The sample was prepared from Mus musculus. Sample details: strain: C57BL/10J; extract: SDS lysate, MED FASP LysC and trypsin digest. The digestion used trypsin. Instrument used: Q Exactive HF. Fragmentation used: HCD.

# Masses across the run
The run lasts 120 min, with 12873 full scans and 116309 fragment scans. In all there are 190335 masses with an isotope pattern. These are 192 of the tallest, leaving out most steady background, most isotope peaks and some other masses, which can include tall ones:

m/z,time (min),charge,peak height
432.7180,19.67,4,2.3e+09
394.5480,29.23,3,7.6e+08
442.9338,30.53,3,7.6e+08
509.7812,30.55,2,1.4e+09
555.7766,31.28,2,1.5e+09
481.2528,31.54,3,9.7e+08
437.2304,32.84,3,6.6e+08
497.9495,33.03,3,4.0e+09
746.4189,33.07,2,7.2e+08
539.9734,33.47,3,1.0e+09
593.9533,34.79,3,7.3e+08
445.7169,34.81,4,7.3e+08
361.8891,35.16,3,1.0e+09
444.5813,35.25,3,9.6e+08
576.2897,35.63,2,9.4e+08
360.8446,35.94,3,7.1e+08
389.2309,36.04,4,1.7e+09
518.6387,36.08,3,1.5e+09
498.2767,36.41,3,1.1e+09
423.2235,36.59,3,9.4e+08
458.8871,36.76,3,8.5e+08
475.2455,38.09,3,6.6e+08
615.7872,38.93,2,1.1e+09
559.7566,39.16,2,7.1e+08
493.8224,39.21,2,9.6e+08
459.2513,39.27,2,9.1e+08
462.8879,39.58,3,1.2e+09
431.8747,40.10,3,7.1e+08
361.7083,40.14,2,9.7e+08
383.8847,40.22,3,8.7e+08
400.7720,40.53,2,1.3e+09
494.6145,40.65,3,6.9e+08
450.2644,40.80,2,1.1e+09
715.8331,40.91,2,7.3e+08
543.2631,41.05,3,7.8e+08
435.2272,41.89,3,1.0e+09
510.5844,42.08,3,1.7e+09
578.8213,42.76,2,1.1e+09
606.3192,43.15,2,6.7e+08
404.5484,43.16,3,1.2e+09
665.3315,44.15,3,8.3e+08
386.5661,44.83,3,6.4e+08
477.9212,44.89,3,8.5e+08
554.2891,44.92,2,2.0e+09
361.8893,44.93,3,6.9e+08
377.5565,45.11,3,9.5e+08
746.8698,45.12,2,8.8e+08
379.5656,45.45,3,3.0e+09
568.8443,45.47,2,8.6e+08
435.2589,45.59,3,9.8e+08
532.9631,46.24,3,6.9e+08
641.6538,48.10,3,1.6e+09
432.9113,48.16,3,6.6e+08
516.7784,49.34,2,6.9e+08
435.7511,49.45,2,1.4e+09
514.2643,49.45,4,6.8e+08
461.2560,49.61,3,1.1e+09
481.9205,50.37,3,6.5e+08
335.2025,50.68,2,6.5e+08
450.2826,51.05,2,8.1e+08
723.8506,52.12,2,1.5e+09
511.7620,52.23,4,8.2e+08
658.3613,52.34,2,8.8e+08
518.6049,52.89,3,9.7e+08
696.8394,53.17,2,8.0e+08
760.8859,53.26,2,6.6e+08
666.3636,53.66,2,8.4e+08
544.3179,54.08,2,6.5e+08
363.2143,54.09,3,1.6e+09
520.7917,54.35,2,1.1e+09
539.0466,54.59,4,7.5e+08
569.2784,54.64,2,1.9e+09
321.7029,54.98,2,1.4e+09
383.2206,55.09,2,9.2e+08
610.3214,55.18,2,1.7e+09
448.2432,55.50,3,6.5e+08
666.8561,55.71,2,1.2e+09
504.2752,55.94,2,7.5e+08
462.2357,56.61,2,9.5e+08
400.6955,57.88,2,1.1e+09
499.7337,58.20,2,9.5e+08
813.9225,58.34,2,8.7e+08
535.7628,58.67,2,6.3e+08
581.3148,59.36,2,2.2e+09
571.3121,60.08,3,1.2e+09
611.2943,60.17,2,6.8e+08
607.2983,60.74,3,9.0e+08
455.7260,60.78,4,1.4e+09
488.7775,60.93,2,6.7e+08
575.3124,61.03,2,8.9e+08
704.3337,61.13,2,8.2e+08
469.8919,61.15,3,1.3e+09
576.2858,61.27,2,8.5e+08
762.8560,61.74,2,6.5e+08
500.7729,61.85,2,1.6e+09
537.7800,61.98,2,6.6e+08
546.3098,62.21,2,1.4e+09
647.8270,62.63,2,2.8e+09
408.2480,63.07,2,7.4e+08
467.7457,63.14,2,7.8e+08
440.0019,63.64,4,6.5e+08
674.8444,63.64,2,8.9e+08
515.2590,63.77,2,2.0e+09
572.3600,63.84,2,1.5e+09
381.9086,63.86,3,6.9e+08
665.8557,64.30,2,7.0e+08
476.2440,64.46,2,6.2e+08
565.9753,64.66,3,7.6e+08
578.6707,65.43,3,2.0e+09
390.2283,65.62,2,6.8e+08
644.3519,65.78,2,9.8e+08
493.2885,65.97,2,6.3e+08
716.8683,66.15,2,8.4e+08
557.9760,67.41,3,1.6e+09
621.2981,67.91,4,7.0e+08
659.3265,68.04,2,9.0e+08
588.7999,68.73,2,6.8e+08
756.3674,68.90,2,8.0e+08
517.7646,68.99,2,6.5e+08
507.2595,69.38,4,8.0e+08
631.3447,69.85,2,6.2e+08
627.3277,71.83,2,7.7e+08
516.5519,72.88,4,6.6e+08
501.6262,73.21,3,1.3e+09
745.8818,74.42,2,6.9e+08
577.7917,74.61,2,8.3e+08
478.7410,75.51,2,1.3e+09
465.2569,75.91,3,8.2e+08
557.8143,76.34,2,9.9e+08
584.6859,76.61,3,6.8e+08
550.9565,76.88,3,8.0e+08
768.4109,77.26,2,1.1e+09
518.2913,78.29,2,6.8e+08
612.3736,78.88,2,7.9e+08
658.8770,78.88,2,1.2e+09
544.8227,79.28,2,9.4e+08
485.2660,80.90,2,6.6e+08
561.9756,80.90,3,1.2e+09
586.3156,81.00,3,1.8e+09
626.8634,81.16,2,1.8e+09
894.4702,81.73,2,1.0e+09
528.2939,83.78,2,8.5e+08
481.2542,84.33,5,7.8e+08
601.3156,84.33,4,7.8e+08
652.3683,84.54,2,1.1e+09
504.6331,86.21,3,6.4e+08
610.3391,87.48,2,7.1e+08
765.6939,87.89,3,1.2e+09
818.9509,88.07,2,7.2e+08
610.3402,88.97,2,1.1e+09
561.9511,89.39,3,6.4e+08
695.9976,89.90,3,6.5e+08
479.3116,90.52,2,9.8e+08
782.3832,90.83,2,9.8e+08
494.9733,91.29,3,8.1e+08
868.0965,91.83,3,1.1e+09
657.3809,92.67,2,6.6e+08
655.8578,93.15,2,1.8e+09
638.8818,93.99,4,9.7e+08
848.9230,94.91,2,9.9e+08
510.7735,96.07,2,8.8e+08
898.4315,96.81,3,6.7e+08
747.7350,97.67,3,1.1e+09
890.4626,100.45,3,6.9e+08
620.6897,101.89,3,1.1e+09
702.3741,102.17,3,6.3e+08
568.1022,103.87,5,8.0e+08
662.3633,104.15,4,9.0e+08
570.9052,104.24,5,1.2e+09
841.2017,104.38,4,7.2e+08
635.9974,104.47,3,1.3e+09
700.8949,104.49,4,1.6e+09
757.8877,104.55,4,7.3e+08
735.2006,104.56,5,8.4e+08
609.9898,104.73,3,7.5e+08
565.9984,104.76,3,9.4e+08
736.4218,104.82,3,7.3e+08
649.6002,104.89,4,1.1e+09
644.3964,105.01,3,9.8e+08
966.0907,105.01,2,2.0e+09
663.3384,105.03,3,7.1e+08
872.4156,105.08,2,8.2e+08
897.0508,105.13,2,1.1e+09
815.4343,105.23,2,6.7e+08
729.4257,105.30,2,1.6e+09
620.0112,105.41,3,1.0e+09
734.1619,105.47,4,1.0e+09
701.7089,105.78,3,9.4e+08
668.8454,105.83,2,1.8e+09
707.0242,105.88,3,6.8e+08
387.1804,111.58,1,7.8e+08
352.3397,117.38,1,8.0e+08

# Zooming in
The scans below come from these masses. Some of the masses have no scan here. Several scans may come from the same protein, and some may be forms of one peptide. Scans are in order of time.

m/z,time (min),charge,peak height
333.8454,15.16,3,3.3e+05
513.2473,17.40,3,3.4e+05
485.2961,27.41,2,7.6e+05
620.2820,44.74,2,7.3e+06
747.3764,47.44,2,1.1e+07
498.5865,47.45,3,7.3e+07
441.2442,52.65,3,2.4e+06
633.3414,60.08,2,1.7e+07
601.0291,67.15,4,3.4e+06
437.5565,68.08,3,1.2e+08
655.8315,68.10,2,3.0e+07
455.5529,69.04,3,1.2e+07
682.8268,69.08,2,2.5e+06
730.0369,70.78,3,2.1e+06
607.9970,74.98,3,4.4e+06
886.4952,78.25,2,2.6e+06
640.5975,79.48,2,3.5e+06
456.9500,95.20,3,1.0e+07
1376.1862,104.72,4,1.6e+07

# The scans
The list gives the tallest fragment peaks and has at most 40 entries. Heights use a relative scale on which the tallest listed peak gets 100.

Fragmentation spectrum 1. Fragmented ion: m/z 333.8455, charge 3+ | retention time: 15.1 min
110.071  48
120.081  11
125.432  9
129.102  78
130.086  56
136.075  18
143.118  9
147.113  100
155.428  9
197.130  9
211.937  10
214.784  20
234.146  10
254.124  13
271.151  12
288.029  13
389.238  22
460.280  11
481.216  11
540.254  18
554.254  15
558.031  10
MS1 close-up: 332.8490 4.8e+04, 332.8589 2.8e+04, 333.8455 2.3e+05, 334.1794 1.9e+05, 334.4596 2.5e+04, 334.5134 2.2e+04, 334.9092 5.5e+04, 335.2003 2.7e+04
Peptide matches: no confident match

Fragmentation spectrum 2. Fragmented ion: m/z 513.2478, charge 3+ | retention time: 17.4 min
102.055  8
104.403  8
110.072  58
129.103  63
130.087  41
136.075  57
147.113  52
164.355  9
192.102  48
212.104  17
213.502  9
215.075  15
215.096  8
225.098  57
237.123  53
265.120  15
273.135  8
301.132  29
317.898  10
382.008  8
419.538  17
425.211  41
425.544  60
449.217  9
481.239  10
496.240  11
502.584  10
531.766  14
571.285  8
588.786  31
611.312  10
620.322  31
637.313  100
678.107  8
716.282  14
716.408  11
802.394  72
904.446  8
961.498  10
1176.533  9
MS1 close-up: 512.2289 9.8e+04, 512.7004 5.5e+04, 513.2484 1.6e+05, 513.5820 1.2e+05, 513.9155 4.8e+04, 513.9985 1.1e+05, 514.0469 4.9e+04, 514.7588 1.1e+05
Peptide matches:
#1 YTPNTGPSADRSGSK | 0.90
From: MAM domain-containing glycosylphosphatidylinositol anchor protein 2 (Mdga2, P60755)
Fragment annotation: y1-H2O+ at 129.10, y1-NH3+ at 130.09, imm Y at 136.08, y1+ at 147.11, a2+ at 237.12, b2+ at 265.12, y13+++ at 425.21, y13+++ M+1 at 425.54, y10++ at 481.24, y11++ at 531.77, y12++ at 588.79, y13++ at 637.31, y9+ at 904.45

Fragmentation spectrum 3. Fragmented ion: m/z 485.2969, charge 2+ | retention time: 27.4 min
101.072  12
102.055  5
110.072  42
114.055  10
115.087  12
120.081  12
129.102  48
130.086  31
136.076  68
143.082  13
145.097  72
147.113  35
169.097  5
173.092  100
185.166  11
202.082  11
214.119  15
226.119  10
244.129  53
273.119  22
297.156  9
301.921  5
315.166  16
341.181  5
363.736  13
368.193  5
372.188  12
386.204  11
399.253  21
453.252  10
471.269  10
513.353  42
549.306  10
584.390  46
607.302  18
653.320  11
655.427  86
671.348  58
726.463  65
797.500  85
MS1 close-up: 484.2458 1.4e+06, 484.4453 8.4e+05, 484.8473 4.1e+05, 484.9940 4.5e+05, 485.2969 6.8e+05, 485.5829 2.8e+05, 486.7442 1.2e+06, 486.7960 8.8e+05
Peptide matches:
#1 TAAAAAPRIK | 0.99
From: Succinate dehydrogenase [ubiquinone] iron-sulfur subunit, mitochondrial (Sdhb, Q9CQA3)
Fragment annotation: internal AA-CO at 115.09, y1-H2O+ at 129.10, y1-NH3+ at 130.09, internal AA at 143.08, a2+ at 145.10, y1+ at 147.11, internal AP at 169.10, b2+ at 173.09, internal AAA at 214.12, b3-H2O+ at 226.12, b3+ at 244.13, b4-H2O+ at 297.16, b4+ at 315.17, y7++ at 363.74, b5-H2O+ at 368.19, b5+ at 386.20, y8++ at 399.25, y4+ at 513.35, y5+ at 584.39, y6+ at 655.43, y7+ at 726.46, y8+ at 797.50

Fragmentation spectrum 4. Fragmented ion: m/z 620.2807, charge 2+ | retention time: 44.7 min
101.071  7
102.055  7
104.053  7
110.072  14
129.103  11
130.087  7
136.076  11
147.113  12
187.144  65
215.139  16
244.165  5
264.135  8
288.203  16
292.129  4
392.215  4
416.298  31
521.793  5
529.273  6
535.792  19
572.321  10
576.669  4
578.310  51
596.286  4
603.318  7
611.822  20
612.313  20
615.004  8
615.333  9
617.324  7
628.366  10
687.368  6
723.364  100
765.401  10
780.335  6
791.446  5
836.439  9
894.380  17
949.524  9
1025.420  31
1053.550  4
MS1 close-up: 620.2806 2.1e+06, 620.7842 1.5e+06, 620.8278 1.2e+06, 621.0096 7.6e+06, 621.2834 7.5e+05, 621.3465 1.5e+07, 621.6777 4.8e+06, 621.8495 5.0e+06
Peptide matches:
#1 TIMNCTQTCPK | 0.99
From: Succinate dehydrogenase [ubiquinone] iron-sulfur subunit, mitochondrial (Sdhb, Q9CQA3)
Fragment annotation: imm Q at 101.07, imm M at 104.05, y1-H2O+ at 129.10, y1-NH3+ at 130.09, y1+ at 147.11, a2+ at 187.14, b2+ at 215.14, y2+ at 244.17, y7+ at 780.34, y8+ at 894.38, y9+ at 1025.42

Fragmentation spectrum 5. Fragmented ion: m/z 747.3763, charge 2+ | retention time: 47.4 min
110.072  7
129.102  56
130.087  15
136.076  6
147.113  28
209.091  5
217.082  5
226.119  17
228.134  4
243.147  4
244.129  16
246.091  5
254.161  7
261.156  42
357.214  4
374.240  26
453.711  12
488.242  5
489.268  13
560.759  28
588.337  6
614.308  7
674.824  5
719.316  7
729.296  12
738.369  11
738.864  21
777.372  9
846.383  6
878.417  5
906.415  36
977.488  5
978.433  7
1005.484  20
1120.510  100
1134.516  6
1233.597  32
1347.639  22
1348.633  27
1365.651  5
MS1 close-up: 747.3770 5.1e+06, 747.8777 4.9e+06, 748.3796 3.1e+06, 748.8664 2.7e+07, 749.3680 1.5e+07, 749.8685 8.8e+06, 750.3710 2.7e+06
Peptide matches:
#1 PRMQTYEVDLNK | 0.99
From: Succinate dehydrogenase [ubiquinone] iron-sulfur subunit, mitochondrial (Sdhb, Q9CQA3)
Fragment annotation: y1-H2O+ at 129.10, y1-NH3+ at 130.09, imm Y at 136.08, y1+ at 147.11, internal LN at 228.13, y2-H2O+ at 243.15, y2-NH3+ at 244.13, b2+ at 254.16, y2+ at 261.16, y3+ at 374.24, b7++ at 453.71, y4+ at 489.27, b9++ at 560.76, y5+ at 588.34, b5+ at 614.31, prec-H2O++ at 738.37, prec-NH3++ at 738.86, b6+ at 777.37, a7+ at 878.42, b7+ at 906.42, a8+ at 977.49, b8+ at 1005.48, b9+ at 1120.51, b10+ at 1233.60, b11+ at 1347.64, b11+ M+1 at 1348.63

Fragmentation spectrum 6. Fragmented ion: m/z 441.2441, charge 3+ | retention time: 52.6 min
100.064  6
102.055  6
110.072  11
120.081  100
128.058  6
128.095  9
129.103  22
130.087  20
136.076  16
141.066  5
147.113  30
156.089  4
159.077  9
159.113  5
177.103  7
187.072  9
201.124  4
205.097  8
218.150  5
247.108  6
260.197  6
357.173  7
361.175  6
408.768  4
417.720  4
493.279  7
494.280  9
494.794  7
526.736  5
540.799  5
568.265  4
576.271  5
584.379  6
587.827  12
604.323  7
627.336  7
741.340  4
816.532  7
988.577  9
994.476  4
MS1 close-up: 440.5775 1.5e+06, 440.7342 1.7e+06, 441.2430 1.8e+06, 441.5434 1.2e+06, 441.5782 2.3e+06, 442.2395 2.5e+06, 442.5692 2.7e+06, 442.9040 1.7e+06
Peptide matches:
#1 FGEGDSTIRVIK | 0.99
From: MAM domain-containing glycosylphosphatidylinositol anchor protein 2 (Mdga2, P60755)
Fragment annotation: imm E at 102.06, imm F at 120.08, y1-H2O+ at 129.10, y1-NH3+ at 130.09, y1+ at 147.11, internal GE-CO at 159.08, a2+ at 177.10, internal GE at 187.07, b2+ at 205.10, y2+ at 260.20, y7++ at 408.77, y9++ at 494.79, y11++ at 587.83, y7+ at 816.53, y9+ at 988.58

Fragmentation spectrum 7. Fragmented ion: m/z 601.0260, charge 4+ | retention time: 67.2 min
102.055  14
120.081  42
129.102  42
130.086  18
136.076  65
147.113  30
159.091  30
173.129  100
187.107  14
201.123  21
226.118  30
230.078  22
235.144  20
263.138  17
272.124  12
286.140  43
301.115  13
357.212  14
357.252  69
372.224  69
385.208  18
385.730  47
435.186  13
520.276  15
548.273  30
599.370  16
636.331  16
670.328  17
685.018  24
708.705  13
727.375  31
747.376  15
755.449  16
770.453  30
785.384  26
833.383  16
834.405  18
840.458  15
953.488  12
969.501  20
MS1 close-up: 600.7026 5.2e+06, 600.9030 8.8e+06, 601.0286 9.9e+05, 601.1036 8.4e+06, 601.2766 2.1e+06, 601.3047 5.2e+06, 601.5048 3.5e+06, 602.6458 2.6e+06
Peptide matches:
#1 TVCDWETGHEPFNDPALRGEK | 0.60
From: Cytoplasmic FMR1-interacting protein 1 (Cyfip1, Q7TMB8), if the peptide is right
Fragment annotation: imm E at 102.06, imm F at 120.08, y1-H2O+ at 129.10, y1-NH3+ at 130.09, y1+ at 147.11, imm W at 159.09, a2+ at 173.13, b2+ at 201.12, y7++ at 385.73, y7+ at 770.45, y15++ at 834.41
Likely also present: LGDVYVNDAFGTAHRAHSSM[Oxidation]VGVNLPQK, 5+, precursor 600.70. Ions: b3+ at 286.14, y3+ at 372.22, b4+ at 385.21, b5+ at 548.27

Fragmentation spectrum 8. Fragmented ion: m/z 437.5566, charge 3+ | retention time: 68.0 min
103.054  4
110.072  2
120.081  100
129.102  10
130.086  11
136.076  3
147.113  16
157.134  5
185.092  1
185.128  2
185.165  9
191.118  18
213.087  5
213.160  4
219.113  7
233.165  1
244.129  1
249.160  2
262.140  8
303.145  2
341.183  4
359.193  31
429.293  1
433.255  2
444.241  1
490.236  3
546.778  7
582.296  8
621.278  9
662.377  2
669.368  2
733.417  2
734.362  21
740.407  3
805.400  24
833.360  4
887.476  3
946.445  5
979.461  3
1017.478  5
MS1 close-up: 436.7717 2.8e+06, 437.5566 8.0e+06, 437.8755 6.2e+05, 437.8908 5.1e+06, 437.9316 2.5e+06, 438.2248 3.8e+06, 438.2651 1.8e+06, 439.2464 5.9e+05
Peptide matches:
#1 FAIYRWDPDK | 0.99
From: Succinate dehydrogenase [ubiquinone] iron-sulfur subunit, mitochondrial (Sdhb, Q9CQA3)
Fragment annotation: imm F at 120.08, y1-H2O+ at 129.10, y1-NH3+ at 130.09, imm Y at 136.08, y1+ at 147.11, internal AI-CO at 157.13, internal DP-CO at 185.09, internal AI at 185.13, a2+ at 191.12, internal DP at 213.09, b2+ at 219.11, y2-H2O+ at 244.13, y2+ at 262.14, y3-H2O+ at 341.18, y3+ at 359.19, internal IYR at 433.26, y7++ at 490.24, y8++ at 546.78, y9++ at 582.30, internal YRWD at 621.28, y7+ at 979.46

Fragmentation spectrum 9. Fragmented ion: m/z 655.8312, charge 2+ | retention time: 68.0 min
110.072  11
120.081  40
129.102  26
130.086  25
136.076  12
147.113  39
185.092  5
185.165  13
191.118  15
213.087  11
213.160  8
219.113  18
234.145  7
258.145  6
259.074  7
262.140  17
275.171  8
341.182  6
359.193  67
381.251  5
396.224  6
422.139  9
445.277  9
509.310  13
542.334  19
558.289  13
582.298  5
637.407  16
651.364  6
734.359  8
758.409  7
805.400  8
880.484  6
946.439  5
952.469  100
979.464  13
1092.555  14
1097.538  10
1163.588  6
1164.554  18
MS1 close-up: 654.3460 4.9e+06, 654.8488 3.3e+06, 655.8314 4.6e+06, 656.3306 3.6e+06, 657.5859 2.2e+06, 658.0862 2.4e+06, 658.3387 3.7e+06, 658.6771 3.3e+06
Same neutral mass as scan 8, in a different charge state and at about the same time. Shared peaks include that scan's b2+, y1+, y2+, y3+, y7+ and y9++.
Peptide matches:
#1 FAIYRWDPDK | 0.99
From: Succinate dehydrogenase [ubiquinone] iron-sulfur subunit, mitochondrial (Sdhb, Q9CQA3)
Fragment annotation: imm F at 120.08, y1-H2O+ at 129.10, y1-NH3+ at 130.09, imm Y at 136.08, y1+ at 147.11, internal DP-CO at 185.09, a2+ at 191.12, internal DP at 213.09, b2+ at 219.11, y2+ at 262.14, y3-H2O+ at 341.18, y3+ at 359.19, y9++ at 582.30, b5+ at 651.36, b7+ at 952.47, y7+ at 979.46, y8+ at 1092.56, y9+ at 1163.59, b9+ at 1164.55

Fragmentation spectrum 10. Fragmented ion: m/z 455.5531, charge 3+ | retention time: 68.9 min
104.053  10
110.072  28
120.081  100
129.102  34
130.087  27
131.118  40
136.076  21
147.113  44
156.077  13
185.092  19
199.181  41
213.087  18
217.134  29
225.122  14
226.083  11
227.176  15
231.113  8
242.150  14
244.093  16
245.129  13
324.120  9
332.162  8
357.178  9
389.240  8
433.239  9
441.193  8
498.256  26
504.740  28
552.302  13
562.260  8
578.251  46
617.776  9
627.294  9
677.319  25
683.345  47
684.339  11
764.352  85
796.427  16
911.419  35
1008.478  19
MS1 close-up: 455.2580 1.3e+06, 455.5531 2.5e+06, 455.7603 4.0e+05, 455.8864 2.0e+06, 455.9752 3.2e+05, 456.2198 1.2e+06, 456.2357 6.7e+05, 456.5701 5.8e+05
Peptide matches:
#1 LQDPFSVYRCH | 0.99
From: Succinate dehydrogenase [ubiquinone] iron-sulfur subunit, mitochondrial (Sdhb, Q9CQA3)
Fragment annotation: imm H at 110.07, imm F at 120.08, imm Y at 136.08, y1+ at 156.08, internal DP-CO at 185.09, internal DP at 213.09, internal PF-CO at 217.13, b2-NH3+ at 225.12, b2+ at 242.15, internal QD at 244.09, internal PF at 245.13, internal PFS at 332.16, b3+ at 357.18, y8++ at 504.74, y9++ at 562.26, y4+ at 578.25, y10-NH3++ at 617.78, y5+ at 677.32, y6+ at 764.35, y7+ at 911.42, y8+ at 1008.48

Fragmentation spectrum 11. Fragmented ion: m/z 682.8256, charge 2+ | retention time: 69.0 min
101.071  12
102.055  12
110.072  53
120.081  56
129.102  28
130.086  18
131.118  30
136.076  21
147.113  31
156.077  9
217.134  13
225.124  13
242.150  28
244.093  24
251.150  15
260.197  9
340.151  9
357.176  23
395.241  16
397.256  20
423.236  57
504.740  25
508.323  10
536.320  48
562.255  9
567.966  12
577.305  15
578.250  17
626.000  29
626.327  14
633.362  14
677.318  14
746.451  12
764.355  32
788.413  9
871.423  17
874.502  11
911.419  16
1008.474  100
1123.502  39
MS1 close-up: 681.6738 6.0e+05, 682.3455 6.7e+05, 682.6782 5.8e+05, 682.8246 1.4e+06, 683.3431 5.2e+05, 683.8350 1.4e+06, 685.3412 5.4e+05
Same neutral mass as scan 10, in a different charge state and at about the same time. Recurring here: scan 10's y1+, y4+, y5+, y6+, y7+, y8+, y8++ and y9++.
Peptide matches:
#1 LQDPFSVYRCH | 0.99
From: Succinate dehydrogenase [ubiquinone] iron-sulfur subunit, mitochondrial (Sdhb, Q9CQA3)
Fragment annotation: imm Q at 101.07, imm H at 110.07, imm F at 120.08, imm Y at 136.08, y1+ at 156.08, b2-NH3+ at 225.12, b2+ at 242.15, internal QD at 244.09, b3-NH3+ at 340.15, b3+ at 357.18, y8++ at 504.74, y9++ at 562.26, y4+ at 578.25, y5+ at 677.32, y6+ at 764.36, y7+ at 911.42, y8+ at 1008.47, y9+ at 1123.50

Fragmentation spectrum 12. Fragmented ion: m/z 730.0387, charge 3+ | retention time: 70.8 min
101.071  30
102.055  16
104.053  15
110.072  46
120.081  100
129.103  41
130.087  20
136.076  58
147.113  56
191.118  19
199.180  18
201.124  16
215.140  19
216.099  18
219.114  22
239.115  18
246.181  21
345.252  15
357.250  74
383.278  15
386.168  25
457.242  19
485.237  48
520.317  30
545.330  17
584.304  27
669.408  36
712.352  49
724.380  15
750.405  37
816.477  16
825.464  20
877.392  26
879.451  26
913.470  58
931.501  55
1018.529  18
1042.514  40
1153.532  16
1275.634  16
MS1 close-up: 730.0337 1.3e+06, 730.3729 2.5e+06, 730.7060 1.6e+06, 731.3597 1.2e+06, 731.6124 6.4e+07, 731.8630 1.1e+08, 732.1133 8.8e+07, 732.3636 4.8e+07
Peptide matches:
#1 LLRTGQFDSQEYTEYPLK | 0.99
From: MAM domain-containing glycosylphosphatidylinositol anchor protein 2 (Mdga2, P60755)
Fragment annotation: imm Q at 101.07, imm E at 102.06, imm F at 120.08, y1-H2O+ at 129.10, y1-NH3+ at 130.09, imm Y at 136.08, y1+ at 147.11, a2+ at 199.18, internal SQ at 216.10, y3+ at 357.25, b3+ at 383.28, y7++ at 457.24, y4+ at 520.32, b6+ at 669.41, y6+ at 750.41, b7+ at 816.48, y7+ at 913.47, b8+ at 931.50, b9+ at 1018.53, y8+ at 1042.51, y9-NH3+ at 1153.53, b11+ at 1275.63

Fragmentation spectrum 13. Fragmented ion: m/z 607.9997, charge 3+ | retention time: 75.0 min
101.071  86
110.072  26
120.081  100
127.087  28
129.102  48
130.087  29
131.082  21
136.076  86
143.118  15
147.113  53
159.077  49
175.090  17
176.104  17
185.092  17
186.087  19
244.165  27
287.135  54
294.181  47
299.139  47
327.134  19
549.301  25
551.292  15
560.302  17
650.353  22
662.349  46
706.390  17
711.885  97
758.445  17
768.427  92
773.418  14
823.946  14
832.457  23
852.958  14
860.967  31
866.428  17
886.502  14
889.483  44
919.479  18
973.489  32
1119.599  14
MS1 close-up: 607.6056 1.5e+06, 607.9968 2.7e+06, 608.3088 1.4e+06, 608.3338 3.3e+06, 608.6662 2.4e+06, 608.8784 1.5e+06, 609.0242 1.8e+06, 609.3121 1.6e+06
Peptide matches:
#1 TGQLVSRLTTDVQEFK | 0.90
From: Mitochondrial potassium channel ATP-binding subunit (Abcb8, Q9CXJ4)
Fragment annotation: imm Q at 101.07, imm F at 120.08, y1-H2O+ at 129.10, y1-NH3+ at 130.09, a2+ at 131.08, y1+ at 147.11, b2+ at 159.08, internal GQ at 186.09, b3+ at 287.14, y2+ at 294.18, y5+ at 650.35, y11++ at 662.35, y12++ at 711.89, y13++ at 768.43, y14-NH3++ at 823.95, y14++ at 832.46, y15++ at 860.97, y7+ at 866.43

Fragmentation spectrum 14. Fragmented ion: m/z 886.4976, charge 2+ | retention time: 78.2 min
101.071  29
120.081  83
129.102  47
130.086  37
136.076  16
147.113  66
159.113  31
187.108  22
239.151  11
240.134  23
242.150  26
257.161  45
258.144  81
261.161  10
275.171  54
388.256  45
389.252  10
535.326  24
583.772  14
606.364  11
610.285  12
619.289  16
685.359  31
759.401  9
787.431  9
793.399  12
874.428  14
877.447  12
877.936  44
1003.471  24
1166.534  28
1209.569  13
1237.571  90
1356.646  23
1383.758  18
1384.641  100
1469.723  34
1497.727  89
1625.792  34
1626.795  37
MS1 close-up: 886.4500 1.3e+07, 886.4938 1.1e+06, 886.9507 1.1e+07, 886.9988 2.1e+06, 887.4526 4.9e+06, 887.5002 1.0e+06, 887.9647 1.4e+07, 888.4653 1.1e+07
Peptide matches:
#1 TLRSSLEGPTILDIEK | 0.60
From: Cytoplasmic FMR1-interacting protein 1 (Cyfip1, Q7TMB8), if the peptide is right
Fragment annotation: y1-H2O+ at 129.10, y1-NH3+ at 130.09, y1+ at 147.11, y2-H2O+ at 258.14, b7+ at 787.43, b13+ at 1383.76
Likely also present: SVTDSIRDEYAFLQK, 2+, precursor 886.45. Ions: b2+ at 187.11, y2+ at 275.17, y3+ at 388.26, y4+ at 535.33, y5+ at 606.36, b7+ at 759.40, b8+ at 874.43, b9+ at 1003.47, b10+ at 1166.53, b11+ at 1237.57, b12+ at 1384.64, b13+ at 1497.73

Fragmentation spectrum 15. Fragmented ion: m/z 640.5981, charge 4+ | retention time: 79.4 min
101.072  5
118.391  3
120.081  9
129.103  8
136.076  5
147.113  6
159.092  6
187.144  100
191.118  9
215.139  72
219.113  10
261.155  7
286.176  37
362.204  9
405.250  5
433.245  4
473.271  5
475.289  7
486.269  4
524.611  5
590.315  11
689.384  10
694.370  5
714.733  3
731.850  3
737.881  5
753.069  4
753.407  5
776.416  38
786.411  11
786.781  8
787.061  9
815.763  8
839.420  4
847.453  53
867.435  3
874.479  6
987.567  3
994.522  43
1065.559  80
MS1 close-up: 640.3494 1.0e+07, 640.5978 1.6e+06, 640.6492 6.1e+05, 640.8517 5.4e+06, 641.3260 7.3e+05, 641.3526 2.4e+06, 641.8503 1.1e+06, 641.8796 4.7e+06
Peptide matches:
#1 LDYRALAALPSAGSLQRGPSATTGGK with an M+1 precursor | 0.90
From: Protein scribble homolog (Scrib, Q80U72)
Fragment annotation: imm Q at 101.07, y1-H2O+ at 129.10, imm Y at 136.08, y1+ at 147.11, y3+ at 261.16, y4+ at 362.20, y17+++ at 524.61, y15++ at 694.37, y16++ at 737.88, y17++ at 786.41, y25+++ at 815.76, b8+ at 874.48, b9+ at 987.57

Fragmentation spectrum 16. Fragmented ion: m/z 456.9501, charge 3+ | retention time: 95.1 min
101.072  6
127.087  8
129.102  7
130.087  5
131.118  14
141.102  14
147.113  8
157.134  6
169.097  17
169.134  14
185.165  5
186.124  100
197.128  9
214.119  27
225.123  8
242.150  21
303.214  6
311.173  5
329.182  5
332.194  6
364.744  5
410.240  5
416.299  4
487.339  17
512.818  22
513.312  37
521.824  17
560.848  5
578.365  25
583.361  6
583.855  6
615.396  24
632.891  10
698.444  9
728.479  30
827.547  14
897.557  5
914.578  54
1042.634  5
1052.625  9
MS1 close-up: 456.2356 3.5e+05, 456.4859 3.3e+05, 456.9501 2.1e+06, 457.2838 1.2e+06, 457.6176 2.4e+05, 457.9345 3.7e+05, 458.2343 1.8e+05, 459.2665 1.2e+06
Peptide matches:
#1 NVIQSVLQAIRK | 0.99
From: Cytoplasmic FMR1-interacting protein 1 (Cyfip1, Q7TMB8)
Fragment annotation: imm Q at 101.07, y1-H2O+ at 129.10, y1-NH3+ at 130.09, y1+ at 147.11, a2+ at 186.12, b2+ at 214.12, internal IQ at 242.15, y2+ at 303.21, internal IQS-H2O at 311.17, internal IQS at 329.18, y6++ at 364.74, y3+ at 416.30, y4+ at 487.34, y9-H2O++ at 512.82, y9-NH3++ at 513.31, y9++ at 521.82, y10++ at 578.37, y5+ at 615.40, y6+ at 728.48, y7+ at 827.55, y8-NH3+ at 897.56, y8+ at 914.58, y9+ at 1042.63

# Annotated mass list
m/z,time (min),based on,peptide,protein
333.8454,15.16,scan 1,no label,-
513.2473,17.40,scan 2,YTPNTGPSADRSGSK,Mdga2
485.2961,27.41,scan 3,TAAAAAPRIK,Sdhb
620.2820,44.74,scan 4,TIMNCTQTCPK,Sdhb
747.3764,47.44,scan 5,PRMQTYEVDLNK,Sdhb
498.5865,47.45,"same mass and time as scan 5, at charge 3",PRMQTYEVDLNK,Sdhb
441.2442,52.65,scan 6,FGEGDSTIRVIK,Mdga2
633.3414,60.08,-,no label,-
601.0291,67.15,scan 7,TVCDWETGHEPFNDPALRGEK (uncertain),"Cyfip1, if the peptide is right"
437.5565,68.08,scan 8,FAIYRWDPDK,Sdhb
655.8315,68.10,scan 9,FAIYRWDPDK,Sdhb
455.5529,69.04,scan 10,LQDPFSVYRCH,Sdhb
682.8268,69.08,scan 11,LQDPFSVYRCH,Sdhb
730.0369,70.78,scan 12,LLRTGQFDSQEYTEYPLK,Mdga2
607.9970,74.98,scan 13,TGQLVSRLTTDVQEFK,Abcb8
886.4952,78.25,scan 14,TLRSSLEGPTILDIEK (uncertain),"Cyfip1, if the peptide is right"
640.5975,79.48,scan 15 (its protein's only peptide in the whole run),LDYRALAALPSAGSLQRGPSATTGGK with an M+1 precursor,Scrib (rests on one peptide)
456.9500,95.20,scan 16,NVIQSVLQAIRK,Cyfip1
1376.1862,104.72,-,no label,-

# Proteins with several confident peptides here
- Scans 2, 6 and 12: 3 peptides of MAM domain-containing glycosylphosphatidylinositol anchor protein 2 (Mdga2, P60755). These scans cover residues 582-599, 723-734 and 773-787 of its 949 residues.
- Scans 3, 4, 5, 8, 9, 10 and 11: 5 peptides of Succinate dehydrogenase [ubiquinone] iron-sulfur subunit, mitochondrial (Sdhb, Q9CQA3). These scans cover residues 33-42, 44-53, 58-69 and 236-257 of its 282 residues.